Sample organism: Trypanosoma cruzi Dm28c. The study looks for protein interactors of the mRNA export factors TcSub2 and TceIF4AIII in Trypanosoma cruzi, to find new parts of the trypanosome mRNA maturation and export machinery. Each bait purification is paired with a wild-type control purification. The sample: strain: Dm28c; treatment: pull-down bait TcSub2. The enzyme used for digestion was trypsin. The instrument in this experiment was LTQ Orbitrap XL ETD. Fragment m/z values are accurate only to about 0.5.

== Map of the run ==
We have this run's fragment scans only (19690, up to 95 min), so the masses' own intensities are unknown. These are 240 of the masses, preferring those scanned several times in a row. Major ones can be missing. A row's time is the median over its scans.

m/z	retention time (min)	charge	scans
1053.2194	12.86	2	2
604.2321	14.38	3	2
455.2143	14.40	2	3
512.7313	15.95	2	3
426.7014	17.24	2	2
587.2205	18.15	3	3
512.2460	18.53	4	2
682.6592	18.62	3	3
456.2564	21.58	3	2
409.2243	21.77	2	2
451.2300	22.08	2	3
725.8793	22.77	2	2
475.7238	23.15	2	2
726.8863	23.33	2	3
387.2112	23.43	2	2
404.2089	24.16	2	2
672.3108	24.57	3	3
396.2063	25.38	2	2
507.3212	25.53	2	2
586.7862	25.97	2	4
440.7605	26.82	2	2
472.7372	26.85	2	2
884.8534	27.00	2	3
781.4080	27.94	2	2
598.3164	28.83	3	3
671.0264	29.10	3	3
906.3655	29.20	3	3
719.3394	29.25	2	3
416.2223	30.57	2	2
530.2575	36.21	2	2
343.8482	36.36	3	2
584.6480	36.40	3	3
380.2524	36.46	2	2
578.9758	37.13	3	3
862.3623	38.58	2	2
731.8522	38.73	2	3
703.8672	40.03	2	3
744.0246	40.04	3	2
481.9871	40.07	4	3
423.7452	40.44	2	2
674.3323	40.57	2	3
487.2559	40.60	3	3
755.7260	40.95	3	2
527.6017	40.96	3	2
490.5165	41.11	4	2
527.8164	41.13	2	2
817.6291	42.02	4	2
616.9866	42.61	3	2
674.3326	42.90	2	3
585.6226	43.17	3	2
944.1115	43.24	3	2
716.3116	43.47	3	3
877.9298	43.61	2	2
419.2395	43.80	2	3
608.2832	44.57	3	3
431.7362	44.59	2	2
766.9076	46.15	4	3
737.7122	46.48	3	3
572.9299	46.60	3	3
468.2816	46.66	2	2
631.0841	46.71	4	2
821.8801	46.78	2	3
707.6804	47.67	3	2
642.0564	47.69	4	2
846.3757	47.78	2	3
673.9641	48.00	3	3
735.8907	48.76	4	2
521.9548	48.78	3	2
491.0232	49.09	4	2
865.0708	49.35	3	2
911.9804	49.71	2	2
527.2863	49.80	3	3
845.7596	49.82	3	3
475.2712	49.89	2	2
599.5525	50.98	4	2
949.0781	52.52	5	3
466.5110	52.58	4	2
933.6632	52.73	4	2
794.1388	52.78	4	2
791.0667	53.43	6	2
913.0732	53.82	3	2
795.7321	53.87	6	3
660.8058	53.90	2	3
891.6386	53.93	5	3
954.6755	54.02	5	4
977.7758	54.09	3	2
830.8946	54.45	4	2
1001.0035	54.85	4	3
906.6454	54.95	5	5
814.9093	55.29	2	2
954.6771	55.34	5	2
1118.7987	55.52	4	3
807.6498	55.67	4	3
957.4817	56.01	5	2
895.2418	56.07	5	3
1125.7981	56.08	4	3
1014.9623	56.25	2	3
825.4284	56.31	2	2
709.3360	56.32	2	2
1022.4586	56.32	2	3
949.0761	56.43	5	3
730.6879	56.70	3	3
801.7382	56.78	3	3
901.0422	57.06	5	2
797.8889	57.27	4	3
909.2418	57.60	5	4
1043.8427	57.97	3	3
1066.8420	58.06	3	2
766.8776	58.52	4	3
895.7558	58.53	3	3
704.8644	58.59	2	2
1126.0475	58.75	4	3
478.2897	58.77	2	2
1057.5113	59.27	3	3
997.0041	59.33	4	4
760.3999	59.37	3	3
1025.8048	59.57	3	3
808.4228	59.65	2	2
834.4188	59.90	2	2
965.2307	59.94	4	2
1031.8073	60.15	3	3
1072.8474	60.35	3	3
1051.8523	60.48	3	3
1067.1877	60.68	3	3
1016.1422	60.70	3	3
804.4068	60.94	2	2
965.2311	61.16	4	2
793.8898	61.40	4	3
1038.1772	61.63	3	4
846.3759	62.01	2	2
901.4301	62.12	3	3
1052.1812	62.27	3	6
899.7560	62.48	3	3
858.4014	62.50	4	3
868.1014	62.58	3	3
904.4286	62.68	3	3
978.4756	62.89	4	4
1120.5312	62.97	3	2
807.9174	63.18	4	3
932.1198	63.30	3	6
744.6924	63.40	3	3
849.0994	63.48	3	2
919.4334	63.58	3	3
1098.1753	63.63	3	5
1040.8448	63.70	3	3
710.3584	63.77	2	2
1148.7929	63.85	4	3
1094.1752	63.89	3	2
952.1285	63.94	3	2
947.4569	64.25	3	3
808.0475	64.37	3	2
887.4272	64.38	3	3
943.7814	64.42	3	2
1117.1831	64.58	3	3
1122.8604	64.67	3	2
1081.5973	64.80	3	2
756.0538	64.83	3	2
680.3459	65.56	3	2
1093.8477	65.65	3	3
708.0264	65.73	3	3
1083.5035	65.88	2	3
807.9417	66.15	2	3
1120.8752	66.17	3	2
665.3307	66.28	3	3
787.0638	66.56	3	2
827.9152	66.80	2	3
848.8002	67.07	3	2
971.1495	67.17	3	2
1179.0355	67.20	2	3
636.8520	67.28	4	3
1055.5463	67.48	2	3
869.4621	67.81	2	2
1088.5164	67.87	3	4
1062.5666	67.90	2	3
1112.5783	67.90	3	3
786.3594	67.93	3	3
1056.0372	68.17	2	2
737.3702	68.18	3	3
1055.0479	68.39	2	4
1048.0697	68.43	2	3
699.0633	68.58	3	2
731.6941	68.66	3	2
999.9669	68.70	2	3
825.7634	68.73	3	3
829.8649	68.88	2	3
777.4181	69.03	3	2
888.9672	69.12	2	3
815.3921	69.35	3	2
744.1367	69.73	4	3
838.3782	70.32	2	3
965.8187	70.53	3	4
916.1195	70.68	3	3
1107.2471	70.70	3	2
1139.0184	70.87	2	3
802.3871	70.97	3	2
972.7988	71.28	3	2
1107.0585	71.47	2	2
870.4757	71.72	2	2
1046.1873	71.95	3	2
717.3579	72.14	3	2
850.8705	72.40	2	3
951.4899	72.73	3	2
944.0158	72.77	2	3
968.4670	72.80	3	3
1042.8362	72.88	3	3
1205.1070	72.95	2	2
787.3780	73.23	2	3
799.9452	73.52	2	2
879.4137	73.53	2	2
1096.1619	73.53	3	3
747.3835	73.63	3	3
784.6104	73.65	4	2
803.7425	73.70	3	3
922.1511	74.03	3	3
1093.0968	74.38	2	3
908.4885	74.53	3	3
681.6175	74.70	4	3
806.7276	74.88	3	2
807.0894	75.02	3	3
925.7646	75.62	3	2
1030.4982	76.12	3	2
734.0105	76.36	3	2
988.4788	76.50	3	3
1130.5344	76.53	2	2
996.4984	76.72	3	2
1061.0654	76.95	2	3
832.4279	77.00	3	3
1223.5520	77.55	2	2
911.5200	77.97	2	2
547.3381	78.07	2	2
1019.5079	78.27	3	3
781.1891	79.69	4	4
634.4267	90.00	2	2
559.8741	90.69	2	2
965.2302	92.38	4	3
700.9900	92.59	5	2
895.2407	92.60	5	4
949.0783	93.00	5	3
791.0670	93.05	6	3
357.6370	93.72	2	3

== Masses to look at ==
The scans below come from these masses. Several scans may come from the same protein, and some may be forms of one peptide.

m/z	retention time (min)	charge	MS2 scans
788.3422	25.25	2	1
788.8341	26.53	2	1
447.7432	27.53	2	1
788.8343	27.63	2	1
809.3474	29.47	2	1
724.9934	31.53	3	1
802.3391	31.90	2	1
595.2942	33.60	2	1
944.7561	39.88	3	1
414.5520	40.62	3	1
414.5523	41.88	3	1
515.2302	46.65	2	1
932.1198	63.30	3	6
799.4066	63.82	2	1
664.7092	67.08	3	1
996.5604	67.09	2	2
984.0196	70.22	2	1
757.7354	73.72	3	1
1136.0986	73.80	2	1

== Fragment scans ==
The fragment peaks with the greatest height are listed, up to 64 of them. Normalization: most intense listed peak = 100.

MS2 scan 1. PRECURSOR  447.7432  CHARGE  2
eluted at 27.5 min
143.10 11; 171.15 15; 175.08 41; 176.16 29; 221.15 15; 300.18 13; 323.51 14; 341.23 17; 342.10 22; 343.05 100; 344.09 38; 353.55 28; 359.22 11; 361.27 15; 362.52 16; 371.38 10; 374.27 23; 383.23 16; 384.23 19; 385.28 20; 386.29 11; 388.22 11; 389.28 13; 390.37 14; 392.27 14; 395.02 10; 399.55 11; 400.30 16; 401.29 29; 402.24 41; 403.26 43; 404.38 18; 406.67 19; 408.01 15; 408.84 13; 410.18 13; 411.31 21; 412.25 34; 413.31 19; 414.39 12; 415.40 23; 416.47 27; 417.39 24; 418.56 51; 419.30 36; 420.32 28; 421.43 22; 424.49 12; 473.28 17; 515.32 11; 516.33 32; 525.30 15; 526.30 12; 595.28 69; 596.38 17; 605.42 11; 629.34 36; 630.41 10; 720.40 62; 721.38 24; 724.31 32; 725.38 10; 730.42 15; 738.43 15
ID: unknown

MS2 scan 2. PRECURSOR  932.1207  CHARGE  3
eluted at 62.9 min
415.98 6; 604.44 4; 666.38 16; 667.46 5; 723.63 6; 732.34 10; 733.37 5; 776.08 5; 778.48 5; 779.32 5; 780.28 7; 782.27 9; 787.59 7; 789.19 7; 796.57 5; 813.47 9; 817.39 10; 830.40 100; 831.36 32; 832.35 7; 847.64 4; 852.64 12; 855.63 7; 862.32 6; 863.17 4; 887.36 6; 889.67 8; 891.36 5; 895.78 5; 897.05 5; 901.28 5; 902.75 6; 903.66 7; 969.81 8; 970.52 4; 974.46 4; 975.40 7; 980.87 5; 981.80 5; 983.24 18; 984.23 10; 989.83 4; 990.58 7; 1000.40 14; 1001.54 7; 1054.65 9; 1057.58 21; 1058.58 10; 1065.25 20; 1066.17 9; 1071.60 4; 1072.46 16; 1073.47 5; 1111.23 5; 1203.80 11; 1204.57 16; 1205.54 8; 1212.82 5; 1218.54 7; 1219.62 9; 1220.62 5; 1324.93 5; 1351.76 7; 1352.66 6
ID: no peptide assigned

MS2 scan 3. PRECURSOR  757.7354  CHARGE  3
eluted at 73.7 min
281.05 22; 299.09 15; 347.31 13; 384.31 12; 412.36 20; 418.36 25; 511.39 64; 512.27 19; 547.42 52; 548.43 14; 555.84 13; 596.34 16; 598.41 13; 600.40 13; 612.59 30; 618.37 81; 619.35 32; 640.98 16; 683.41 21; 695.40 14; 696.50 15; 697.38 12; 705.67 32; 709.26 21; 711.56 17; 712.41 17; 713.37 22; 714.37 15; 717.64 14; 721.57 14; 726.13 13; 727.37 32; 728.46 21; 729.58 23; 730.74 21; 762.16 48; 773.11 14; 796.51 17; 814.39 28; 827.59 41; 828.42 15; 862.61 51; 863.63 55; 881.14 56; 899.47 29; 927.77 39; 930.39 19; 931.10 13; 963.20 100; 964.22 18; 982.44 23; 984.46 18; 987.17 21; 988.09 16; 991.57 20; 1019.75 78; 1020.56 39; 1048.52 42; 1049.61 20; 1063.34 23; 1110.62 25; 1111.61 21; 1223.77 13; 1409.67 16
ID: AAGVIVSESPAQLGELMAEAISK
Probability correct: 0.99
Alternative assignments: none in contention
Protein: Succinate--CoA ligase [ADP-forming] subunit alpha, mitochondrial (C4B63_11g8, A0A2V2VS81)
Fragment annotation:
281.05 22 "?"; 299.09 15 "b4"; 347.31 13 "y3"; 384.31 12 "a5"; 412.36 20 "b5"; 418.36 25 "y4"; 511.39 64 "b6"; 512.27 19 "b6 13C"; 547.42 52 "y5"; 548.43 14 "y5 13C"; 555.84 13 "b12^2+"; 596.34 16 "?"; 598.41 13 "b7"; 600.40 13 "y6-18"; 612.59 30 "b13^2+"; 618.37 81 "y6"; 619.35 32 "y6 13C"; 640.98 16 "b14^2+"; 683.41 21 "?"; 695.40 14 "?"; 696.50 15 "b15-18^2+"; 697.38 12 "?"; 705.67 32 "b15^2+"; 709.26 21 "?"; 711.56 17 "?"; 712.41 17 "?"; 713.37 22 "?"; 714.37 15 "?"; 717.64 14 "?"; 721.57 14 "?"; 726.13 13 "?"; 727.37 32 "b8"; 728.46 21 "?"; 729.58 23 "y14^2+"; 730.74 21 "?"; 762.16 48 "b16^2+"; 773.11 14 "y15^2+"; 796.51 17 "b9-18"; 814.39 28 "b9"; 827.59 41 "b17^2+"; 828.42 15 "?"; 862.61 51 "y8"; 863.63 55 "?"; 881.14 56 "y17^2+"; 899.47 29 "?"; 927.77 39 "b19^2+"; 930.39 19 "y18^2+"; 931.10 13 "?"; 963.20 100 "b20^2+"; 964.22 18 "?"; 982.44 23 "b11"; 984.46 18 "?"; 987.17 21 "y19^2+"; 988.09 16 "?"; 991.57 20 "y9"; 1019.75 78 "b21^2+"; 1020.56 39 "?"; 1048.52 42 "y10"; 1049.61 20 "y10 13C"; 1063.34 23 "b22^2+"; 1110.62 25 "b12"; 1111.61 21 "b12 13C"; 1223.77 13 "b13"; 1409.67 16 "b15"

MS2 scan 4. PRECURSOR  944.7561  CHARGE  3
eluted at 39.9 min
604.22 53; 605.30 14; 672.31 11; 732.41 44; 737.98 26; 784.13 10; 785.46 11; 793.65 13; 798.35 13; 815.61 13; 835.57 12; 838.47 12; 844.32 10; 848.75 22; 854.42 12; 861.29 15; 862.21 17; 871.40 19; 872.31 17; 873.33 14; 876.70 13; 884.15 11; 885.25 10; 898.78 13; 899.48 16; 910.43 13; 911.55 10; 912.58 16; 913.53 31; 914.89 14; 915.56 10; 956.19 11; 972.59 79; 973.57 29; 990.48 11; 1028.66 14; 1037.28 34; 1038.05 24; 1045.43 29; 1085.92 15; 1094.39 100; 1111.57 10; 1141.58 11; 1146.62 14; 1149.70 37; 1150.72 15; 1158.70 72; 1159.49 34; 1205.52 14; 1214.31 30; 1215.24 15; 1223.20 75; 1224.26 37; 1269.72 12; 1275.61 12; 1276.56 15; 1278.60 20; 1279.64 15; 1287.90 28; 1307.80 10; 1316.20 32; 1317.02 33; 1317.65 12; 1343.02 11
ID: SNGEEENETPAAEAKETLAEKPTEEE
Probability correct: 0.99
Alternative assignments: none in contention
Protein: RRM domain-containing protein (TCDM_04393, V5BL51)
Fragment annotation:
604.22 53 "y5"; 605.30 14 "y5 13C"; 672.31 11 "?"; 732.41 44 "y6"; 737.98 26 "y13^2+"; 784.13 10 "?"; 785.46 11 "?"; 793.65 13 "?"; 798.35 13 "?"; 815.61 13 "?"; 835.57 12 "?"; 838.47 12 "?"; 844.32 10 "y7-17 or b16^2+"; 848.75 22 "?"; 854.42 12 "?"; 861.29 15 "y7 or a8"; 862.21 17 "?"; 871.40 19 "b8-18"; 872.31 17 "?"; 873.33 14 "?"; 876.70 13 "?"; 884.15 11 "?"; 885.25 10 "?"; 898.78 13 "?"; 899.48 16 "?"; 910.43 13 "?"; 911.55 10 "?"; 912.58 16 "?"; 913.53 31 "?"; 914.89 14 "?"; 915.56 10 "?"; 956.19 11 "?"; 972.59 79 "y18^2+"; 973.57 29 "?"; 990.48 11 "b9"; 1028.66 14 "?"; 1037.28 34 "y19^2+"; 1038.05 24 "?"; 1045.43 29 "y9"; 1085.92 15 "?"; 1094.39 100 "y20^2+"; 1111.57 10 "?"; 1141.58 11 "?"; 1146.62 14 "y10"; 1149.70 37 "?"; 1150.72 15 "?"; 1158.70 72 "y21^2+"; 1159.49 34 "?"; 1205.52 14 "?"; 1214.31 30 "b23^2+ or y22-18^2+"; 1215.24 15 "?"; 1223.20 75 "y22^2+"; 1224.26 37 "?"; 1269.72 12 "?"; 1275.61 12 "y11"; 1276.56 15 "?"; 1278.60 20 "b24^2+ or y23-18^2+"; 1279.64 15 "?"; 1287.90 28 "y23^2+"; 1307.80 10 "?"; 1316.20 32 "y24^2+"; 1317.02 33 "?"; 1317.65 12 "?"; 1343.02 11 "b25^2+"

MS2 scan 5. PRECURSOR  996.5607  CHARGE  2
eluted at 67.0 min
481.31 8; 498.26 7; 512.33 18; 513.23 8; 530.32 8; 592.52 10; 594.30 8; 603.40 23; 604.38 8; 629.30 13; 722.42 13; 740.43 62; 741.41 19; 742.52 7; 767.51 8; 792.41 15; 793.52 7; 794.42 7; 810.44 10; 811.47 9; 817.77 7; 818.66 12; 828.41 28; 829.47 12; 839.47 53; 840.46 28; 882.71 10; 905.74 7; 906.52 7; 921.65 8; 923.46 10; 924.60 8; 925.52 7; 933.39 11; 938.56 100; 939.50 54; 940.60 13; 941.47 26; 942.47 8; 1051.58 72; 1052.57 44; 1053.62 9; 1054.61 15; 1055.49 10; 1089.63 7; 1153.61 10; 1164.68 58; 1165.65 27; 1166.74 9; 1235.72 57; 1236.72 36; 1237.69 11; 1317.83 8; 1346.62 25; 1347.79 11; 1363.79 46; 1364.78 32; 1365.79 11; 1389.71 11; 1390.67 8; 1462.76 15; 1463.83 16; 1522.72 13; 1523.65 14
ID: DIETAVQALIVVHSQQLK
Probability correct: 0.99
Alternative assignments: none in contention
Protein: RRM domain-containing protein (TCDM_04393, V5BL51)
Fragment annotation:
481.31 8 "?"; 498.26 7 "y4-18"; 512.33 18 "b5-18"; 513.23 8 "b5-18 13C"; 530.32 8 "b5"; 592.52 10 "?"; 594.30 8 "?"; 603.40 23 "y5"; 604.38 8 "y5 13C"; 629.30 13 "b6"; 722.42 13 "y6-18"; 740.43 62 "y6"; 741.41 19 "y6 13C"; 742.52 7 "?"; 767.51 8 "y14^2+"; 792.41 15 "?"; 793.52 7 "?"; 794.42 7 "?"; 810.44 10 "b8-18"; 811.47 9 "?"; 817.77 7 "?"; 818.66 12 "?"; 828.41 28 "b8"; 829.47 12 "b8 13C"; 839.47 53 "y7"; 840.46 28 "y7 13C"; 882.71 10 "y16^2+"; 905.74 7 "?"; 906.52 7 "?"; 921.65 8 "?"; 923.46 10 "b9-18"; 924.60 8 "?"; 925.52 7 "?"; 933.39 11 "?"; 938.56 100 "y8"; 939.50 54 "y8 13C"; 940.60 13 "?"; 941.47 26 "b9"; 942.47 8 "b9 13C"; 1051.58 72 "y9"; 1052.57 44 "y9 13C"; 1053.62 9 "?"; 1054.61 15 "b10"; 1055.49 10 "b10 13C"; 1089.63 7 "?"; 1153.61 10 "b11"; 1164.68 58 "y10"; 1165.65 27 "y10 13C"; 1166.74 9 "?"; 1235.72 57 "y11"; 1236.72 36 "y11 13C"; 1237.69 11 "?"; 1317.83 8 "?"; 1346.62 25 "?"; 1347.79 11 "?"; 1363.79 46 "y12"; 1364.78 32 "y12 13C"; 1365.79 11 "?"; 1389.71 11 "b13"; 1390.67 8 "b13 13C"; 1462.76 15 "y13"; 1463.83 16 "y13 13C"; 1522.72 13 "?"; 1523.65 14 "?"

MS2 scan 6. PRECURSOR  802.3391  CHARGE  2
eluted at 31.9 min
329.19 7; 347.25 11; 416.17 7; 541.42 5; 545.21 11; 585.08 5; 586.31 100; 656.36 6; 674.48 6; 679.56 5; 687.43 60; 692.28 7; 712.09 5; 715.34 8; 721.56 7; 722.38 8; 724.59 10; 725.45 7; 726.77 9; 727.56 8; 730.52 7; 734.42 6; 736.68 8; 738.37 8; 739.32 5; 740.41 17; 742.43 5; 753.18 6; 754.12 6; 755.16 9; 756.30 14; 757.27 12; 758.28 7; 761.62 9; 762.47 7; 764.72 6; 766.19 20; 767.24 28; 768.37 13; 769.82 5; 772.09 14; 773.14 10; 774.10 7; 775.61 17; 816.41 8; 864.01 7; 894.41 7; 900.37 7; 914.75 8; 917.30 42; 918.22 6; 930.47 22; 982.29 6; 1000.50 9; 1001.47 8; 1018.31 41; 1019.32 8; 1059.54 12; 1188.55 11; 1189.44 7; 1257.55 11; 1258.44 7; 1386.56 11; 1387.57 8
ID: (fo)-SNGEEENETPAAEAK
Probability correct: 0.75
Alternative assignments: S(fo)NGEEENETPAAEAK, probability 0.10
These differ only in where the modification sits.
Protein: RRM domain-containing protein (TCDM_04393, V5BL51)
Fragment annotation (top candidate):
329.19 7 "y3-18"; 347.25 11 "y3"; 416.17 7 "b4"; 541.42 5 "?"; 545.21 11 "b5"; 585.08 5 "?"; 586.31 100 "y6"; 656.36 6 "b6-18"; 674.48 6 "?"; 679.56 5 "?"; 687.43 60 "y7"; 692.28 7 "?"; 712.09 5 "?"; 715.34 8 "?"; 721.56 7 "?"; 722.38 8 "?"; 724.59 10 "?"; 725.45 7 "?"; 726.77 9 "?"; 727.56 8 "?"; 730.52 7 "?"; 734.42 6 "?"; 736.68 8 "?"; 738.37 8 "?"; 739.32 5 "?"; 740.41 17 "?"; 742.43 5 "?"; 753.18 6 "?"; 754.12 6 "?"; 755.16 9 "?"; 756.30 14 "?"; 757.27 12 "?"; 758.28 7 "?"; 761.62 9 "?"; 762.47 7 "?"; 764.72 6 "?"; 766.19 20 "?"; 767.24 28 "?"; 768.37 13 "?"; 769.82 5 "?"; 772.09 14 "?"; 773.14 10 "?"; 774.10 7 "?"; 775.61 17 "?"; 816.41 8 "y8"; 864.01 7 "?"; 894.41 7 "?"; 900.37 7 "b8-17"; 914.75 8 "?"; 917.30 42 "b8"; 918.22 6 "b8 13C"; 930.47 22 "y9"; 982.29 6 "?"; 1000.50 9 "b9-18"; 1001.47 8 "?"; 1018.31 41 "b9"; 1019.32 8 "b9 13C"; 1059.54 12 "y10"; 1188.55 11 "y11"; 1189.44 7 "y11 13C"; 1257.55 11 "b12"; 1258.44 7 "b12 13C"; 1386.56 11 "b13"; 1387.57 8 "b13 13C"

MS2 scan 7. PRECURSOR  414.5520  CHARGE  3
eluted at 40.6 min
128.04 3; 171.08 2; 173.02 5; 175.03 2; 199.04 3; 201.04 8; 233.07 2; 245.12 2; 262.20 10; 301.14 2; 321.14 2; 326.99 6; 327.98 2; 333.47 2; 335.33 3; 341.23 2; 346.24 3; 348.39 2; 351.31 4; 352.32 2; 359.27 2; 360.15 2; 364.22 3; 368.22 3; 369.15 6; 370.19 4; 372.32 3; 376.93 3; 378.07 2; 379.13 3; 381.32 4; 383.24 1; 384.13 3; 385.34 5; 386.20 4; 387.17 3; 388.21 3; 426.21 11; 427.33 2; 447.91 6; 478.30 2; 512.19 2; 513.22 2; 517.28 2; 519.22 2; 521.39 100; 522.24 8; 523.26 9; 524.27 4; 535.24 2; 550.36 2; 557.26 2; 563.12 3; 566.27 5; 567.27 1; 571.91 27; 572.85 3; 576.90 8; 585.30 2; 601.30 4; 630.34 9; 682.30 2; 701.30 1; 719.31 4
ID: VTFSHFPPGPR
Probability correct: 0.98
Alternative assignments: none in contention
Protein: RRM domain-containing protein (TCDM_04393, V5BL51)
Fragment annotation:
128.04 3 "?"; 171.08 2 "?"; 173.02 5 "a2"; 175.03 2 "?"; 199.04 3 "?"; 201.04 8 "b2"; 233.07 2 "?"; 245.12 2 "?"; 262.20 10 "y5^2+"; 301.14 2 "?"; 321.14 2 "?"; 326.99 6 "?"; 327.98 2 "?"; 333.47 2 "?"; 335.33 3 "?"; 341.23 2 "?"; 346.24 3 "?"; 348.39 2 "?"; 351.31 4 "?"; 352.32 2 "?"; 359.27 2 "?"; 360.15 2 "b6^2+"; 364.22 3 "?"; 368.22 3 "?"; 369.15 6 "?"; 370.19 4 "?"; 372.32 3 "?"; 376.93 3 "?"; 378.07 2 "?"; 379.13 3 "?"; 381.32 4 "?"; 383.24 1 "?"; 384.13 3 "?"; 385.34 5 "?"; 386.20 4 "?"; 387.17 3 "?"; 388.21 3 "?"; 426.21 11 "y4"; 427.33 2 "y4 13C"; 447.91 6 "?"; 478.30 2 "?"; 512.19 2 "?"; 513.22 2 "?"; 517.28 2 "?"; 519.22 2 "?"; 521.39 100 "y9^2+"; 522.24 8 "?"; 523.26 9 "y5"; 524.27 4 "y5 13C"; 535.24 2 "?"; 550.36 2 "?"; 557.26 2 "?"; 563.12 3 "?"; 566.27 5 "?"; 567.27 1 "?"; 571.91 27 "y10^2+"; 572.85 3 "?"; 576.90 8 "?"; 585.30 2 "?"; 601.30 4 "?"; 630.34 9 "?"; 682.30 2 "?"; 701.30 1 "?"; 719.31 4 "b6"

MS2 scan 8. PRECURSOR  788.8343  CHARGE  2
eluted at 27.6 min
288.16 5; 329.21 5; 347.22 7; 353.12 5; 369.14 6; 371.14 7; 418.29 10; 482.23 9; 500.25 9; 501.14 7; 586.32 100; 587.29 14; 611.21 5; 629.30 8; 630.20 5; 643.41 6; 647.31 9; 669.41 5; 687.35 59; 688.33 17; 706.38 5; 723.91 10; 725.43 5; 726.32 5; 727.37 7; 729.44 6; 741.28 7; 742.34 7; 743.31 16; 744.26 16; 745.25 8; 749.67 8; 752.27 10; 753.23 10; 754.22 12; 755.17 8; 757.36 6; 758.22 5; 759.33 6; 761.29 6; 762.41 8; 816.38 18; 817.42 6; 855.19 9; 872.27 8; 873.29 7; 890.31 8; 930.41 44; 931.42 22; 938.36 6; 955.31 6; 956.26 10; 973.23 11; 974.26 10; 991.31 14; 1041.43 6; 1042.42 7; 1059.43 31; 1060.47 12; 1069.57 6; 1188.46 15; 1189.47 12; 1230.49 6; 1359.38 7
ID: SN(deam)GEEENETPAAEAK
Probability correct: 0.70
Alternative assignments: anything else, probability 0.30
Protein: RRM domain-containing protein (TCDM_04393, V5BL51), if the peptide is right
Fragment annotation:
288.16 5 "?"; 329.21 5 "y3-18"; 347.22 7 "y3"; 353.12 5 "?"; 369.14 6 "?"; 371.14 7 "b4-18"; 418.29 10 "y4"; 482.23 9 "?"; 500.25 9 "b5-18"; 501.14 7 "?"; 586.32 100 "y6"; 587.29 14 "y6 13C"; 611.21 5 "?"; 629.30 8 "b6-18"; 630.20 5 "?"; 643.41 6 "?"; 647.31 9 "b6"; 669.41 5 "y7-18"; 687.35 59 "y7"; 688.33 17 "y7 13C"; 706.38 5 "?"; 723.91 10 "?"; 725.43 5 "?"; 726.32 5 "?"; 727.37 7 "?"; 729.44 6 "?"; 741.28 7 "?"; 742.34 7 "?"; 743.31 16 "b7-18"; 744.26 16 "b7-17"; 745.25 8 "b7-17 13C"; 749.67 8 "?"; 752.27 10 "?"; 753.23 10 "?"; 754.22 12 "?"; 755.17 8 "?"; 757.36 6 "?"; 758.22 5 "?"; 759.33 6 "?"; 761.29 6 "b7"; 762.41 8 "?"; 816.38 18 "y8"; 817.42 6 "y8 13C"; 855.19 9 "?"; 872.27 8 "b8-18"; 873.29 7 "?"; 890.31 8 "b8"; 930.41 44 "y9"; 931.42 22 "y9 13C"; 938.36 6 "?"; 955.31 6 "?"; 956.26 10 "?"; 973.23 11 "b9-18"; 974.26 10 "?"; 991.31 14 "b9"; 1041.43 6 "y10-18"; 1042.42 7 "y10-17"; 1059.43 31 "y10"; 1060.47 12 "y10 13C"; 1069.57 6 "?"; 1188.46 15 "y11"; 1189.47 12 "y11 13C"; 1230.49 6 "b12"; 1359.38 7 "b13"

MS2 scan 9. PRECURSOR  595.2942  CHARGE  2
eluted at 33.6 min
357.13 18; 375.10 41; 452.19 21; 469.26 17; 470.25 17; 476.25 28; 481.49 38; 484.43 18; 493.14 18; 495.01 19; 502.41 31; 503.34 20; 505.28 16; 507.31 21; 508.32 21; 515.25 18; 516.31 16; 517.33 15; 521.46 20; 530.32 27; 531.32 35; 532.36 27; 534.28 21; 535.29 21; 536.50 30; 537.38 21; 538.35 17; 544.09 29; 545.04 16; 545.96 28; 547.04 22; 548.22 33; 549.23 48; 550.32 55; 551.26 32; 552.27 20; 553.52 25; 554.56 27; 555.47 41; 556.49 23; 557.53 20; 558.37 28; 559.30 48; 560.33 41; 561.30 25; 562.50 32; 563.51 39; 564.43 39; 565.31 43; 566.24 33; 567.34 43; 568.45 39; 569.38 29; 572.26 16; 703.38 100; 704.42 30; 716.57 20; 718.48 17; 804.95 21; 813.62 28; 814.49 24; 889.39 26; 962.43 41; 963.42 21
ID: GENGEINTSLR
Probability correct: 0.98
Alternative assignments: none in contention
Protein: Major vault protein (TCDM_07264, V5AUX6)
Fragment annotation:
357.13 18 "?"; 375.10 41 "y3"; 452.19 21 "?"; 469.26 17 "b5-18"; 470.25 17 "?"; 476.25 28 "y4"; 481.49 38 "?"; 484.43 18 "?"; 493.14 18 "?"; 495.01 19 "?"; 502.41 31 "y9^2+"; 503.34 20 "?"; 505.28 16 "?"; 507.31 21 "?"; 508.32 21 "?"; 515.25 18 "?"; 516.31 16 "?"; 517.33 15 "?"; 521.46 20 "?"; 530.32 27 "?"; 531.32 35 "?"; 532.36 27 "?"; 534.28 21 "?"; 535.29 21 "?"; 536.50 30 "?"; 537.38 21 "?"; 538.35 17 "?"; 544.09 29 "?"; 545.04 16 "?"; 545.96 28 "?"; 547.04 22 "?"; 548.22 33 "?"; 549.23 48 "?"; 550.32 55 "?"; 551.26 32 "?"; 552.27 20 "?"; 553.52 25 "?"; 554.56 27 "?"; 555.47 41 "?"; 556.49 23 "?"; 557.53 20 "?"; 558.37 28 "?"; 559.30 48 "?"; 560.33 41 "?"; 561.30 25 "?"; 562.50 32 "?"; 563.51 39 "?"; 564.43 39 "?"; 565.31 43 "?"; 566.24 33 "?"; 567.34 43 "?"; 568.45 39 "?"; 569.38 29 "?"; 572.26 16 "?"; 703.38 100 "y6"; 704.42 30 "y6 13C"; 716.57 20 "?"; 718.48 17 "?"; 804.95 21 "?"; 813.62 28 "?"; 814.49 24 "?"; 889.39 26 "y8"; 962.43 41 "?"; 963.42 21 "?"

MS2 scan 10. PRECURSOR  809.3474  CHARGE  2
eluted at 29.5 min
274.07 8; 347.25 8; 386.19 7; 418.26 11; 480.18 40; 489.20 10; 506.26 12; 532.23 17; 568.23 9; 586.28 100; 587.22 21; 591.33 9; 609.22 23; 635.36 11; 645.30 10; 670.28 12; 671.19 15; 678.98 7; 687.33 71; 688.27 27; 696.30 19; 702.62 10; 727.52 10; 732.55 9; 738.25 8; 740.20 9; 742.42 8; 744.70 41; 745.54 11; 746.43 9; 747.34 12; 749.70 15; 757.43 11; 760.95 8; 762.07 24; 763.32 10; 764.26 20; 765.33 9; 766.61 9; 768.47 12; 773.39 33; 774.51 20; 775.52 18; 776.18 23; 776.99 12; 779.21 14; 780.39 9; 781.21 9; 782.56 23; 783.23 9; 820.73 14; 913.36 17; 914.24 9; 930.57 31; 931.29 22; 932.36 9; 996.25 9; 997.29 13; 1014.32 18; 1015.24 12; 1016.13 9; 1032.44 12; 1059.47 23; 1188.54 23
ID: (ac)-SNGEEENETPAAEAK
Probability correct: 0.80
Alternative assignments: anything else, probability 0.20
Protein: RRM domain-containing protein (TCDM_04393, V5BL51), if the peptide is right
Fragment annotation:
274.07 8 "?"; 347.25 8 "y3"; 386.19 7 "?"; 418.26 11 "y4"; 480.18 40 "?"; 489.20 10 "y5"; 506.26 12 "?"; 532.23 17 "?"; 568.23 9 "?"; 586.28 100 "y6"; 587.22 21 "y6 13C"; 591.33 9 "?"; 609.22 23 "?"; 635.36 11 "?"; 645.30 10 "?"; 670.28 12 "b6-18 or y7-17"; 671.19 15 "b6-17"; 678.98 7 "y13-18^2+"; 687.33 71 "y7"; 688.27 27 "b6"; 696.30 19 "?"; 702.62 10 "?"; 727.52 10 "?"; 732.55 9 "?"; 738.25 8 "?"; 740.20 9 "?"; 742.42 8 "?"; 744.70 41 "y14^2+"; 745.54 11 "?"; 746.43 9 "?"; 747.34 12 "?"; 749.70 15 "?"; 757.43 11 "?"; 760.95 8 "?"; 762.07 24 "?"; 763.32 10 "?"; 764.26 20 "?"; 765.33 9 "?"; 766.61 9 "?"; 768.47 12 "?"; 773.39 33 "?"; 774.51 20 "?"; 775.52 18 "?"; 776.18 23 "?"; 776.99 12 "?"; 779.21 14 "?"; 780.39 9 "?"; 781.21 9 "?"; 782.56 23 "?"; 783.23 9 "?"; 820.73 14 "?"; 913.36 17 "b8-18 or y9-17"; 914.24 9 "?"; 930.57 31 "y9"; 931.29 22 "b8"; 932.36 9 "b8 13C"; 996.25 9 "?"; 997.29 13 "?"; 1014.32 18 "b9-18"; 1015.24 12 "b9-18 13C"; 1016.13 9 "?"; 1032.44 12 "b9"; 1059.47 23 "y10"; 1188.54 23 "y11"

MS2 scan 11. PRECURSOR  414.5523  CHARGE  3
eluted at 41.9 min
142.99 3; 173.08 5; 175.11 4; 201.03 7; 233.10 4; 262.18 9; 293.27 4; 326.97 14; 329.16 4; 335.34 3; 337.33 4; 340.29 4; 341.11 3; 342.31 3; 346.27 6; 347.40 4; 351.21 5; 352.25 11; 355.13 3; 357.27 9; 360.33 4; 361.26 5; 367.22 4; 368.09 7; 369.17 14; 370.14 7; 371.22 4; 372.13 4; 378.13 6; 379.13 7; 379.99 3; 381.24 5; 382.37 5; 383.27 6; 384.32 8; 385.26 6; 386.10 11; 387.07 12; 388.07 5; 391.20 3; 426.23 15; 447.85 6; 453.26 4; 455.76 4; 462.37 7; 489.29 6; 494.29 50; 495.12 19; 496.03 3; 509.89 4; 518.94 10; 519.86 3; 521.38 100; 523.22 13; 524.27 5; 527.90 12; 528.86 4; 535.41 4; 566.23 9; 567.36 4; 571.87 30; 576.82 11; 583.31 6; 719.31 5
The same precursor as scan 7. The peaks in common include that scan's b2, b6, y4, y5, y5^2+, y9^2+ and y10^2+.
ID: VTFSHFPPGPR
Probability correct: 0.99
Alternative assignments: none in contention
Protein: RRM domain-containing protein (TCDM_04393, V5BL51)
Fragment annotation:
142.99 3 "?"; 173.08 5 "a2"; 175.11 4 "y1"; 201.03 7 "b2"; 233.10 4 "?"; 262.18 9 "y5^2+"; 293.27 4 "?"; 326.97 14 "?"; 329.16 4 "y3"; 335.34 3 "?"; 337.33 4 "?"; 340.29 4 "?"; 341.11 3 "?"; 342.31 3 "?"; 346.27 6 "?"; 347.40 4 "?"; 351.21 5 "?"; 352.25 11 "?"; 355.13 3 "?"; 357.27 9 "?"; 360.33 4 "?"; 361.26 5 "?"; 367.22 4 "?"; 368.09 7 "?"; 369.17 14 "?"; 370.14 7 "?"; 371.22 4 "?"; 372.13 4 "?"; 378.13 6 "?"; 379.13 7 "?"; 379.99 3 "?"; 381.24 5 "?"; 382.37 5 "?"; 383.27 6 "?"; 384.32 8 "?"; 385.26 6 "?"; 386.10 11 "?"; 387.07 12 "?"; 388.07 5 "?"; 391.20 3 "?"; 426.23 15 "y4"; 447.85 6 "?"; 453.26 4 "?"; 455.76 4 "?"; 462.37 7 "?"; 489.29 6 "?"; 494.29 50 "?"; 495.12 19 "?"; 496.03 3 "?"; 509.89 4 "?"; 518.94 10 "?"; 519.86 3 "?"; 521.38 100 "y9^2+"; 523.22 13 "y5"; 524.27 5 "y5 13C"; 527.90 12 "?"; 528.86 4 "?"; 535.41 4 "?"; 566.23 9 "?"; 567.36 4 "?"; 571.87 30 "y10^2+"; 576.82 11 "?"; 583.31 6 "?"; 719.31 5 "b6"

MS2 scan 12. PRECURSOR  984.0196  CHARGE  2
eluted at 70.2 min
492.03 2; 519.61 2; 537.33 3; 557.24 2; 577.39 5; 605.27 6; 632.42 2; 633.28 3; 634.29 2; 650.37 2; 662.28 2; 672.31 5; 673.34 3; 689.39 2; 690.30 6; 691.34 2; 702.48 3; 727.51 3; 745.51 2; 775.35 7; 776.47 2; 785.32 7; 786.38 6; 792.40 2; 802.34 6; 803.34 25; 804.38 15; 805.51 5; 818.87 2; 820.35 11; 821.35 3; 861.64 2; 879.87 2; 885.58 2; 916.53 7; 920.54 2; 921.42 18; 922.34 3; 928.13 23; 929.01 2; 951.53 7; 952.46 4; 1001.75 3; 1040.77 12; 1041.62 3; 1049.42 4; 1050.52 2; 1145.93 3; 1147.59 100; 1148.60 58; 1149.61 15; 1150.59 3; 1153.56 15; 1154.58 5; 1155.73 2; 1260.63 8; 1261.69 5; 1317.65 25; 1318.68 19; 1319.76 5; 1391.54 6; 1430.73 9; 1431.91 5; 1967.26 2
ID: AGMNYLGLPVFGTVTEAVK
Probability correct: 0.90
Alternative assignments: none in contention
Protein: Succinate--CoA ligase [ADP-forming] subunit alpha, mitochondrial (C4B63_11g8, A0A2V2VS81)
Fragment annotation:
492.03 2 "?"; 519.61 2 "?"; 537.33 3 "b5"; 557.24 2 "?"; 577.39 5 "?"; 605.27 6 "?"; 632.42 2 "?"; 633.28 3 "b6-17"; 634.29 2 "?"; 650.37 2 "?"; 662.28 2 "?"; 672.31 5 "?"; 673.34 3 "?"; 689.39 2 "?"; 690.30 6 "b7-17"; 691.34 2 "b7-17 13C"; 702.48 3 "?"; 727.51 3 "?"; 745.51 2 "?"; 775.35 7 "?"; 776.47 2 "?"; 785.32 7 "?"; 786.38 6 "?"; 792.40 2 "a8"; 802.34 6 "b8-18"; 803.34 25 "b8-17"; 804.38 15 "y8"; 805.51 5 "y8 13C"; 818.87 2 "?"; 820.35 11 "b8"; 821.35 3 "b8 13C"; 861.64 2 "?"; 879.87 2 "?"; 885.58 2 "?"; 916.53 7 "?"; 920.54 2 "?"; 921.42 18 "?"; 922.34 3 "?"; 928.13 23 "?"; 929.01 2 "?"; 951.53 7 "y9"; 952.46 4 "y9 13C"; 1001.75 3 "?"; 1040.77 12 "?"; 1041.62 3 "?"; 1049.42 4 "?"; 1050.52 2 "?"; 1145.93 3 "?"; 1147.59 100 "y11"; 1148.60 58 "y11 13C"; 1149.61 15 "?"; 1150.59 3 "?"; 1153.56 15 "?"; 1154.58 5 "?"; 1155.73 2 "?"; 1260.63 8 "y12"; 1261.69 5 "y12 13C"; 1317.65 25 "y13"; 1318.68 19 "y13 13C"; 1319.76 5 "?"; 1391.54 6 "?"; 1430.73 9 "y14"; 1431.91 5 "y14 13C"; 1967.26 2 "?"

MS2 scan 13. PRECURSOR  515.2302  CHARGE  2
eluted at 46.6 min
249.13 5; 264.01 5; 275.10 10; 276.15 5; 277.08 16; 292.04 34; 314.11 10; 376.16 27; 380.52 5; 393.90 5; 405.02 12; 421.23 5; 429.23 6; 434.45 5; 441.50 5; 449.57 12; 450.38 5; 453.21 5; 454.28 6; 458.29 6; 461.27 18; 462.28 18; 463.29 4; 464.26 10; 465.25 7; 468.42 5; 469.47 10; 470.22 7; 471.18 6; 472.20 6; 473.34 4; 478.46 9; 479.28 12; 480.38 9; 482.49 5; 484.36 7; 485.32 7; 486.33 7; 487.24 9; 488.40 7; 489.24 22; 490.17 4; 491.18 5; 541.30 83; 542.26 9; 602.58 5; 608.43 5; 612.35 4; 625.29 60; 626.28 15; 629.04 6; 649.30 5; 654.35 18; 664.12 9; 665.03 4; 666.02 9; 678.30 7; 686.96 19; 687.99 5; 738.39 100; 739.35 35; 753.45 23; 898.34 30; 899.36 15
ID: MC(cam)IYWEK
Probability correct: 0.98
Alternative assignments: none in contention
Protein: Zinc finger protein 2 (C3747_258g217c, A0A2V2VG43)
Fragment annotation:
249.13 5 "?"; 264.01 5 "a2"; 275.10 10 "?"; 276.15 5 "y2"; 277.08 16 "?"; 292.04 34 "b2"; 314.11 10 "?"; 376.16 27 "?"; 380.52 5 "?"; 393.90 5 "?"; 405.02 12 "b3"; 421.23 5 "?"; 429.23 6 "?"; 434.45 5 "?"; 441.50 5 "?"; 449.57 12 "?"; 450.38 5 "?"; 453.21 5 "?"; 454.28 6 "?"; 458.29 6 "?"; 461.27 18 "?"; 462.28 18 "?"; 463.29 4 "?"; 464.26 10 "?"; 465.25 7 "?"; 468.42 5 "?"; 469.47 10 "?"; 470.22 7 "?"; 471.18 6 "?"; 472.20 6 "?"; 473.34 4 "?"; 478.46 9 "?"; 479.28 12 "?"; 480.38 9 "?"; 482.49 5 "?"; 484.36 7 "?"; 485.32 7 "?"; 486.33 7 "?"; 487.24 9 "?"; 488.40 7 "?"; 489.24 22 "?"; 490.17 4 "?"; 491.18 5 "?"; 541.30 83 "?"; 542.26 9 "?"; 602.58 5 "?"; 608.43 5 "?"; 612.35 4 "?"; 625.29 60 "y4"; 626.28 15 "y4 13C"; 629.04 6 "?"; 649.30 5 "?"; 654.35 18 "?"; 664.12 9 "?"; 665.03 4 "?"; 666.02 9 "?"; 678.30 7 "?"; 686.96 19 "?"; 687.99 5 "?"; 738.39 100 "y5"; 739.35 35 "y5 13C"; 753.45 23 "?"; 898.34 30 "y6"; 899.36 15 "y6 13C"

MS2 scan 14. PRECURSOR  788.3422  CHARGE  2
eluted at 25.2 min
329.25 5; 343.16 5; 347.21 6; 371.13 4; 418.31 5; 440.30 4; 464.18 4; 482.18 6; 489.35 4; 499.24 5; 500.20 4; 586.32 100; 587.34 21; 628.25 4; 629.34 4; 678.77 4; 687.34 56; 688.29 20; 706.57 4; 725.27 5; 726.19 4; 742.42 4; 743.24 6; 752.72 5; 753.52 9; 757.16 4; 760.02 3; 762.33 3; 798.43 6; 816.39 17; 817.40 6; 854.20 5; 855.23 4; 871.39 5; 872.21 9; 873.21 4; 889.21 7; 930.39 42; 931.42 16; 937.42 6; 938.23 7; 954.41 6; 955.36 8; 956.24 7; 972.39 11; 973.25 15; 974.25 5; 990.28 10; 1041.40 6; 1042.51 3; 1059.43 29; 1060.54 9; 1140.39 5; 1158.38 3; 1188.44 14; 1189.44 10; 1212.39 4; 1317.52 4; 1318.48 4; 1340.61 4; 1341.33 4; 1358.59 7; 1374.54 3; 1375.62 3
ID: SNGEEENETPAAEAK
Probability correct: 0.99
Alternative assignments: none in contention
Protein: RRM domain-containing protein (TCDM_04393, V5BL51)
Fragment annotation:
329.25 5 "?"; 343.16 5 "?"; 347.21 6 "y3"; 371.13 4 "b4-17"; 418.31 5 "y4"; 440.30 4 "?"; 464.18 4 "?"; 482.18 6 "?"; 489.35 4 "y5"; 499.24 5 "b5-18"; 500.20 4 "?"; 586.32 100 "y6"; 587.34 21 "y6 13C"; 628.25 4 "b6-18"; 629.34 4 "?"; 678.77 4 "?"; 687.34 56 "y7"; 688.29 20 "y7 13C"; 706.57 4 "?"; 725.27 5 "?"; 726.19 4 "?"; 742.42 4 "?"; 743.24 6 "b7-17"; 752.72 5 "?"; 753.52 9 "?"; 757.16 4 "?"; 760.02 3 "?"; 762.33 3 "?"; 798.43 6 "y8-18"; 816.39 17 "y8"; 817.40 6 "y8 13C"; 854.20 5 "?"; 855.23 4 "?"; 871.39 5 "?"; 872.21 9 "b8-17"; 873.21 4 "b8-17 13C"; 889.21 7 "b8"; 930.39 42 "y9"; 931.42 16 "y9 13C"; 937.42 6 "?"; 938.23 7 "?"; 954.41 6 "?"; 955.36 8 "?"; 956.24 7 "?"; 972.39 11 "b9-18"; 973.25 15 "b9-17"; 974.25 5 "b9-17 13C"; 990.28 10 "b9"; 1041.40 6 "y10-18"; 1042.51 3 "?"; 1059.43 29 "y10"; 1060.54 9 "y10 13C"; 1140.39 5 "b11-18"; 1158.38 3 "b11"; 1188.44 14 "y11"; 1189.44 10 "y11 13C"; 1212.39 4 "b12-17"; 1317.52 4 "y12"; 1318.48 4 "y12 13C"; 1340.61 4 "?"; 1341.33 4 "?"; 1358.59 7 "b13"; 1374.54 3 "y13"; 1375.62 3 "y13 13C"

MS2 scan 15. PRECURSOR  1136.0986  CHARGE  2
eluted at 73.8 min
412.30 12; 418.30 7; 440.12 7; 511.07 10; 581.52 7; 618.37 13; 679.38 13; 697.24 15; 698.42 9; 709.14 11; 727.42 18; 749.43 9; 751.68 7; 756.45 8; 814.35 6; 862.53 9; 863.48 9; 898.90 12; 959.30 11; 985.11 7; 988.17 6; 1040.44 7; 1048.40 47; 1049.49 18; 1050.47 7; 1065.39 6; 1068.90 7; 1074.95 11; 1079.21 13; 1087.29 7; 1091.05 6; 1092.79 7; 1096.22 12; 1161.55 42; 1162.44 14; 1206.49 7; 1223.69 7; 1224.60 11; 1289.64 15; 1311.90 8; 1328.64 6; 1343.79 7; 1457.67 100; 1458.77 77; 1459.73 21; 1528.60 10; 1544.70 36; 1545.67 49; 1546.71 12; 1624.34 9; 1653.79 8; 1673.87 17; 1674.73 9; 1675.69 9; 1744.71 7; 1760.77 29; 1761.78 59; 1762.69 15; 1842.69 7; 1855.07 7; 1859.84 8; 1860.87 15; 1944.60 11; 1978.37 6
Same neutral mass as scan 3, in a different charge state and at about the same time. The peaks in common include that scan's b6, b8, b9, b13, y4, y6, y8 and y10.
ID: AAGVIVSESPAQLGELMAEAISK
Probability correct: 0.99
Alternative assignments: none in contention
Protein: Succinate--CoA ligase [ADP-forming] subunit alpha, mitochondrial (C4B63_11g8, A0A2V2VS81)
Fragment annotation:
412.30 12 "b5"; 418.30 7 "y4"; 440.12 7 "?"; 511.07 10 "b6"; 581.52 7 "y11^2+"; 618.37 13 "y6"; 679.38 13 "?"; 697.24 15 "?"; 698.42 9 "?"; 709.14 11 "?"; 727.42 18 "b8"; 749.43 9 "y7"; 751.68 7 "?"; 756.45 8 "?"; 814.35 6 "b9"; 862.53 9 "y8"; 863.48 9 "?"; 898.90 12 "?"; 959.30 11 "?"; 985.11 7 "?"; 988.17 6 "?"; 1040.44 7 "?"; 1048.40 47 "y10"; 1049.49 18 "y10 13C"; 1050.47 7 "?"; 1065.39 6 "y21^2+"; 1068.90 7 "?"; 1074.95 11 "?"; 1079.21 13 "?"; 1087.29 7 "?"; 1091.05 6 "?"; 1092.79 7 "?"; 1096.22 12 "?"; 1161.55 42 "y11"; 1162.44 14 "y11 13C"; 1206.49 7 "b13-17"; 1223.69 7 "b13"; 1224.60 11 "?"; 1289.64 15 "y12"; 1311.90 8 "?"; 1328.64 6 "?"; 1343.79 7 "y13-17"; 1457.67 100 "y14"; 1458.77 77 "y14 13C"; 1459.73 21 "?"; 1528.60 10 "?"; 1544.70 36 "y15"; 1545.67 49 "?"; 1546.71 12 "?"; 1624.34 9 "?"; 1653.79 8 "b17"; 1673.87 17 "y16"; 1674.73 9 "y16 13C"; 1675.69 9 "?"; 1744.71 7 "?"; 1760.77 29 "y17"; 1761.78 59 "?"; 1762.69 15 "?"; 1842.69 7 "?"; 1855.07 7 "?"; 1859.84 8 "y18"; 1860.87 15 "?"; 1944.60 11 "?"; 1978.37 6 "?"

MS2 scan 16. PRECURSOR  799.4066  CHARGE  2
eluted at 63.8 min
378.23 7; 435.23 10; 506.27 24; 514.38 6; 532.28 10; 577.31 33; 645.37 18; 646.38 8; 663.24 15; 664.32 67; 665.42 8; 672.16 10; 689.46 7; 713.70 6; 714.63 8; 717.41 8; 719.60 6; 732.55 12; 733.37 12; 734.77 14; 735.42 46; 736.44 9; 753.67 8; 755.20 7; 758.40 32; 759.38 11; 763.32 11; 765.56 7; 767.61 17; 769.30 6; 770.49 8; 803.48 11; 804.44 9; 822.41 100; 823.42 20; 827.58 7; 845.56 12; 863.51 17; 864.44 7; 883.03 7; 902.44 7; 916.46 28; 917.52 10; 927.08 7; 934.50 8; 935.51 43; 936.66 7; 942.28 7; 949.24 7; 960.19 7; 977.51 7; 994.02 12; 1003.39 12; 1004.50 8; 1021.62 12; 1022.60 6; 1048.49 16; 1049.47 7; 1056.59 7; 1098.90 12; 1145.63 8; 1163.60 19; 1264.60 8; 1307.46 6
ID: SFVSELLSASAAGSSGK
Probability correct: 0.99
Alternative assignments: none in contention
Protein: Putative glutamine aminotransferase (C3747_114g65, A0A2V2WFY1)
Fragment annotation:
378.23 7 "y4"; 435.23 10 "y5"; 506.27 24 "y6"; 514.38 6 "?"; 532.28 10 "b5-18"; 577.31 33 "y7"; 645.37 18 "b6-18"; 646.38 8 "?"; 663.24 15 "b6"; 664.32 67 "y8"; 665.42 8 "y8 13C"; 672.16 10 "?"; 689.46 7 "?"; 713.70 6 "?"; 714.63 8 "?"; 717.41 8 "y9-18"; 719.60 6 "?"; 732.55 12 "?"; 733.37 12 "?"; 734.77 14 "?"; 735.42 46 "y9"; 736.44 9 "y9 13C"; 753.67 8 "?"; 755.20 7 "?"; 758.40 32 "b7-18"; 759.38 11 "b7-18 13C"; 763.32 11 "?"; 765.56 7 "?"; 767.61 17 "?"; 769.30 6 "?"; 770.49 8 "?"; 803.48 11 "?"; 804.44 9 "?"; 822.41 100 "y10"; 823.42 20 "y10 13C"; 827.58 7 "?"; 845.56 12 "?"; 863.51 17 "b8"; 864.44 7 "b8 13C"; 883.03 7 "?"; 902.44 7 "?"; 916.46 28 "b9-18"; 917.52 10 "?"; 927.08 7 "?"; 934.50 8 "b9"; 935.51 43 "y11"; 936.66 7 "y11 13C"; 942.28 7 "?"; 949.24 7 "?"; 960.19 7 "?"; 977.51 7 "?"; 994.02 12 "?"; 1003.39 12 "?"; 1004.50 8 "?"; 1021.62 12 "b10"; 1022.60 6 "b10 13C"; 1048.49 16 "y12"; 1049.47 7 "y12 13C"; 1056.59 7 "?"; 1098.90 12 "?"; 1145.63 8 "b12-18"; 1163.60 19 "b12"; 1264.60 8 "y14"; 1307.46 6 "?"

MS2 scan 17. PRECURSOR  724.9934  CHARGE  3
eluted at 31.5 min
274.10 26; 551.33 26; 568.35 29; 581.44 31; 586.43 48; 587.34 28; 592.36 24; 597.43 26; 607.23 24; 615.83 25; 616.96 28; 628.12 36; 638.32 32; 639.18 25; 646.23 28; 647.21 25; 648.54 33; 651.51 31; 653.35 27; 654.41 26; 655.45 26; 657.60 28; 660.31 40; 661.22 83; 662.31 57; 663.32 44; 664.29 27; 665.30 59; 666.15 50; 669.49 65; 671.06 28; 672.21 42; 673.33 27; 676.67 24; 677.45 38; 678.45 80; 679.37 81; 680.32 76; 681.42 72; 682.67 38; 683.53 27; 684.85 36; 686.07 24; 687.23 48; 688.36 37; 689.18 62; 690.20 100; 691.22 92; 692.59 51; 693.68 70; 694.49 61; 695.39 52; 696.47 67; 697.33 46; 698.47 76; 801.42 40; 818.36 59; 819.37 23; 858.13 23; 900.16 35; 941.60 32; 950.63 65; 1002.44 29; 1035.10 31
ID: ATANSGTSQPQQPSQEGETPAS
Probability correct: 0.60
Alternative assignments: anything else, probability 0.40
Protein: Zinc finger protein 2 (C3747_258g217c, A0A2V2VG43), if the peptide is right
Fragment annotation:
274.10 26 "y3"; 551.33 26 "?"; 568.35 29 "?"; 581.44 31 "?"; 586.43 48 "b12^2+"; 587.34 28 "?"; 592.36 24 "?"; 597.43 26 "?"; 607.23 24 "?"; 615.83 25 "?"; 616.96 28 "?"; 628.12 36 "?"; 638.32 32 "?"; 639.18 25 "?"; 646.23 28 "?"; 647.21 25 "?"; 648.54 33 "?"; 651.51 31 "?"; 653.35 27 "?"; 654.41 26 "?"; 655.45 26 "?"; 657.60 28 "?"; 660.31 40 "?"; 661.22 83 "?"; 662.31 57 "?"; 663.32 44 "?"; 664.29 27 "?"; 665.30 59 "?"; 666.15 50 "?"; 669.49 65 "?"; 671.06 28 "?"; 672.21 42 "?"; 673.33 27 "?"; 676.67 24 "?"; 677.45 38 "?"; 678.45 80 "b14^2+"; 679.37 81 "?"; 680.32 76 "?"; 681.42 72 "?"; 682.67 38 "?"; 683.53 27 "?"; 684.85 36 "?"; 686.07 24 "?"; 687.23 48 "?"; 688.36 37 "?"; 689.18 62 "?"; 690.20 100 "y7 or b8"; 691.22 92 "?"; 692.59 51 "?"; 693.68 70 "?"; 694.49 61 "?"; 695.39 52 "?"; 696.47 67 "?"; 697.33 46 "?"; 698.47 76 "?"; 801.42 40 "?"; 818.36 59 "y8 or b9"; 819.37 23 "?"; 858.13 23 "?"; 900.16 35 "b18^2+"; 941.60 32 "?"; 950.63 65 "b19^2+"; 1002.44 29 "y10"; 1035.10 31 "?"

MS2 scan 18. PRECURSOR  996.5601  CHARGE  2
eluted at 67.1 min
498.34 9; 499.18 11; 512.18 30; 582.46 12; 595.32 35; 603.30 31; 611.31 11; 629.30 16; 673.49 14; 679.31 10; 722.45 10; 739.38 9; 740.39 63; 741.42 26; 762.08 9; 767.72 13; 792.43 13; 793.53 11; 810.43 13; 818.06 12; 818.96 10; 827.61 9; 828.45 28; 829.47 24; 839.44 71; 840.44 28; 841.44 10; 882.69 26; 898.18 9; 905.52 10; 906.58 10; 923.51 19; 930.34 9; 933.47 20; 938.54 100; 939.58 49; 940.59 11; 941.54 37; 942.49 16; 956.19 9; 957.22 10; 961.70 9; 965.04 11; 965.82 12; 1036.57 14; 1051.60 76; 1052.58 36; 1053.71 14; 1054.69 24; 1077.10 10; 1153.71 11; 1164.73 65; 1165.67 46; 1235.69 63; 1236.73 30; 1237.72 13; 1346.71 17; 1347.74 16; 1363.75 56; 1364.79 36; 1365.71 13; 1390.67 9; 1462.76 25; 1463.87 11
The same precursor as scan 5 and at about the same time. The peaks in common include scan 5's y8, y9, y10, y11, y12, y13, y14^2+ and y16^2+.
ID: DIETAVQALIVVHSQQLK
Probability correct: 0.99
Alternative assignments: none in contention
Protein: RRM domain-containing protein (TCDM_04393, V5BL51)
Fragment annotation:
498.34 9 "y4-18"; 499.18 11 "?"; 512.18 30 "b5-18"; 582.46 12 "?"; 595.32 35 "?"; 603.30 31 "y5"; 611.31 11 "b6-18"; 629.30 16 "b6"; 673.49 14 "?"; 679.31 10 "?"; 722.45 10 "?"; 739.38 9 "b7-18"; 740.39 63 "y6"; 741.42 26 "y6 13C"; 762.08 9 "?"; 767.72 13 "y14^2+"; 792.43 13 "?"; 793.53 11 "?"; 810.43 13 "b8-18"; 818.06 12 "y15^2+"; 818.96 10 "?"; 827.61 9 "?"; 828.45 28 "b8"; 829.47 24 "?"; 839.44 71 "y7"; 840.44 28 "y7 13C"; 841.44 10 "?"; 882.69 26 "y16^2+"; 898.18 9 "?"; 905.52 10 "?"; 906.58 10 "?"; 923.51 19 "b9-18"; 930.34 9 "?"; 933.47 20 "?"; 938.54 100 "y8"; 939.58 49 "y8 13C"; 940.59 11 "?"; 941.54 37 "b9"; 942.49 16 "b9 13C"; 956.19 9 "?"; 957.22 10 "?"; 961.70 9 "?"; 965.04 11 "?"; 965.82 12 "?"; 1036.57 14 "b10-18"; 1051.60 76 "y9"; 1052.58 36 "y9 13C"; 1053.71 14 "?"; 1054.69 24 "b10"; 1077.10 10 "?"; 1153.71 11 "b11"; 1164.73 65 "y10"; 1165.67 46 "y10 13C"; 1235.69 63 "y11"; 1236.73 30 "y11 13C"; 1237.72 13 "?"; 1346.71 17 "?"; 1347.74 16 "?"; 1363.75 56 "y12"; 1364.79 36 "y12 13C"; 1365.71 13 "?"; 1390.67 9 "?"; 1462.76 25 "y13"; 1463.87 11 "y13 13C"

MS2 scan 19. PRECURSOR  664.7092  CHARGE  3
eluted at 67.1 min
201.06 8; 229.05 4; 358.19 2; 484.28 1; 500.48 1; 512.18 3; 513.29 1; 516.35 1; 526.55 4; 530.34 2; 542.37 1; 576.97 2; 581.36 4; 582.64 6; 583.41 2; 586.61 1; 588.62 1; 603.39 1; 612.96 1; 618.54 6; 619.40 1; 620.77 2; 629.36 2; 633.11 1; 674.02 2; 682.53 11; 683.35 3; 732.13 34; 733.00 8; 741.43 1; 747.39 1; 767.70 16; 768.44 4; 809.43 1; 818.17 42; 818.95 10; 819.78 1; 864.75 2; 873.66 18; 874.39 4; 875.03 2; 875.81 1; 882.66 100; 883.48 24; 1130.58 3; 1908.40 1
The same neutral mass as scan 18, in a different charge state and at about the same time. Recurring here: scan 18's b6, y5, y14^2+, y15^2+ and y16^2+.
ID: DIETAVQALIVVHSQQLK
Probability correct: 0.99
Alternative assignments: none in contention
Protein: RRM domain-containing protein (TCDM_04393, V5BL51)
Fragment annotation:
201.06 8 "a2"; 229.05 4 "b2"; 358.19 2 "b3"; 484.28 1 "?"; 500.48 1 "?"; 512.18 3 "?"; 513.29 1 "?"; 516.35 1 "y4"; 526.55 4 "y9^2+"; 530.34 2 "b5"; 542.37 1 "?"; 576.97 2 "?"; 581.36 4 "?"; 582.64 6 "?"; 583.41 2 "?"; 586.61 1 "?"; 588.62 1 "?"; 603.39 1 "y5"; 612.96 1 "?"; 618.54 6 "?"; 619.40 1 "?"; 620.77 2 "?"; 629.36 2 "b6"; 633.11 1 "?"; 674.02 2 "?"; 682.53 11 "y12^2+"; 683.35 3 "?"; 732.13 34 "y13^2+"; 733.00 8 "?"; 741.43 1 "?"; 747.39 1 "?"; 767.70 16 "y14^2+"; 768.44 4 "?"; 809.43 1 "?"; 818.17 42 "y15^2+"; 818.95 10 "?"; 819.78 1 "?"; 864.75 2 "?"; 873.66 18 "y16-18^2+"; 874.39 4 "?"; 875.03 2 "?"; 875.81 1 "?"; 882.66 100 "y16^2+"; 883.48 24 "?"; 1130.58 3 "?"; 1908.40 1 "?"

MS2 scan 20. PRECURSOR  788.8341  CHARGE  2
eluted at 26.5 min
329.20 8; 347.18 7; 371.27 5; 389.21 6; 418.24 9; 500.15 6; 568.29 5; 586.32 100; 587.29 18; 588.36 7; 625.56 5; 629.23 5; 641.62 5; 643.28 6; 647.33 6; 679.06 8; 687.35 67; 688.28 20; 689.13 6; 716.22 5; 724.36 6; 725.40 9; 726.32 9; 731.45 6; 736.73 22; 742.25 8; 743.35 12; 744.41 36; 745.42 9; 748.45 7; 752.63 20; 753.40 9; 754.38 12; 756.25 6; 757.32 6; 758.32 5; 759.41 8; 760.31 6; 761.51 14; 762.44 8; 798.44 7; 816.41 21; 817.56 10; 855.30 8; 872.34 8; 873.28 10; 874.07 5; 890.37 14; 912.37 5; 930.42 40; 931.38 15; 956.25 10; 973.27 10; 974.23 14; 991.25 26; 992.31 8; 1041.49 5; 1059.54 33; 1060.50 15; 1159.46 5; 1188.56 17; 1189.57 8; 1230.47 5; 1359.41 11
Relative to scan 14, this peptide measures about 0.98 Da heavier. Shared peaks include that scan's y3, y4, y6, y7, y8, y9, y10 and y11.
ID: SN(deam)GEEENETPAAEAK
Probability correct: 0.70
Alternative assignments: anything else, probability 0.30
Protein: RRM domain-containing protein (TCDM_04393, V5BL51), if the peptide is right
Fragment annotation:
329.20 8 "y3-18"; 347.18 7 "y3"; 371.27 5 "b4-18"; 389.21 6 "b4"; 418.24 9 "y4"; 500.15 6 "b5-18"; 568.29 5 "y6-18"; 586.32 100 "y6"; 587.29 18 "y6 13C"; 588.36 7 "?"; 625.56 5 "?"; 629.23 5 "b6-18"; 641.62 5 "?"; 643.28 6 "?"; 647.33 6 "b6"; 679.06 8 "?"; 687.35 67 "y7"; 688.28 20 "y7 13C"; 689.13 6 "?"; 716.22 5 "?"; 724.36 6 "?"; 725.40 9 "?"; 726.32 9 "?"; 731.45 6 "?"; 736.73 22 "?"; 742.25 8 "?"; 743.35 12 "?"; 744.41 36 "?"; 745.42 9 "?"; 748.45 7 "?"; 752.63 20 "?"; 753.40 9 "?"; 754.38 12 "?"; 756.25 6 "?"; 757.32 6 "?"; 758.32 5 "?"; 759.41 8 "?"; 760.31 6 "?"; 761.51 14 "?"; 762.44 8 "?"; 798.44 7 "y8-18"; 816.41 21 "y8"; 817.56 10 "y8 13C"; 855.30 8 "?"; 872.34 8 "b8-18"; 873.28 10 "b8-17"; 874.07 5 "?"; 890.37 14 "b8"; 912.37 5 "y9-18"; 930.42 40 "y9"; 931.38 15 "y9 13C"; 956.25 10 "?"; 973.27 10 "b9-18"; 974.23 14 "b9-17"; 991.25 26 "b9"; 992.31 8 "b9 13C"; 1041.49 5 "y10-18"; 1059.54 33 "y10"; 1060.50 15 "y10 13C"; 1159.46 5 "b11"; 1188.56 17 "y11"; 1189.57 8 "y11 13C"; 1230.47 5 "b12"; 1359.41 11 "b13"

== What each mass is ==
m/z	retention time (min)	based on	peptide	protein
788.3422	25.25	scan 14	SNGEEENETPAAEAK	RRM domain-containing protein (V5BL51)
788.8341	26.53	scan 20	SN(deam)GEEENETPAAEAK (uncertain)	RRM domain-containing protein (V5BL51), if the peptide is right
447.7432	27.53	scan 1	unassigned	-
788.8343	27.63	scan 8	SN(deam)GEEENETPAAEAK (uncertain)	RRM domain-containing protein (V5BL51), if the peptide is right
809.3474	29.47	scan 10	(ac)-SNGEEENETPAAEAK (uncertain)	RRM domain-containing protein (V5BL51), if the peptide is right
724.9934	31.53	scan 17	ATANSGTSQPQQPSQEGETPAS (uncertain)	Zinc finger protein 2 (A0A2V2VG43), if the peptide is right
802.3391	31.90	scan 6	(fo)-SNGEEENETPAAEAK (site uncertain)	RRM domain-containing protein (V5BL51)
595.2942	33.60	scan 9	GENGEINTSLR	Major vault protein (V5AUX6)
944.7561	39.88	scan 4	SNGEEENETPAAEAKETLAEKPTEEE	RRM domain-containing protein (V5BL51)
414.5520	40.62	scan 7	VTFSHFPPGPR	RRM domain-containing protein (V5BL51)
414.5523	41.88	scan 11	VTFSHFPPGPR	RRM domain-containing protein (V5BL51)
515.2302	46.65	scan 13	MC(cam)IYWEK	Zinc finger protein 2 (A0A2V2VG43)
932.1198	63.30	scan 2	unassigned	-
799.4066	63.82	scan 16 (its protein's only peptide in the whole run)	SFVSELLSASAAGSSGK	Putative glutamine aminotransferase (A0A2V2WFY1) (rests on one peptide)
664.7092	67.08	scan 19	DIETAVQALIVVHSQQLK	RRM domain-containing protein (V5BL51)
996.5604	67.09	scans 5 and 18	DIETAVQALIVVHSQQLK	RRM domain-containing protein (V5BL51)
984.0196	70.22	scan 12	AGMNYLGLPVFGTVTEAVK	Succinate--CoA ligase [ADP-forming] subunit alpha, mitochondrial (A0A2V2VS81)
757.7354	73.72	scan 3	AAGVIVSESPAQLGELMAEAISK	Succinate--CoA ligase [ADP-forming] subunit alpha, mitochondrial (A0A2V2VS81)
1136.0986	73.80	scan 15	AAGVIVSESPAQLGELMAEAISK	Succinate--CoA ligase [ADP-forming] subunit alpha, mitochondrial (A0A2V2VS81)

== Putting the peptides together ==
- Scans 3, 12 and 15: 2 peptides of Succinate--CoA ligase [ADP-forming] subunit alpha, mitochondrial (C4B63_11g8, A0A2V2VS81). These scans cover residues 50-68 and 276-298 of its 303 residues.
- Scans 4, 5, 6, 7, 11, 14, 18 and 19: 4 peptides of RRM domain-containing protein (TCDM_04393, V5BL51). These scans cover residues 431-448 and 454-490 of its 490 residues. Scans 8, 10 and 20 may belong here too.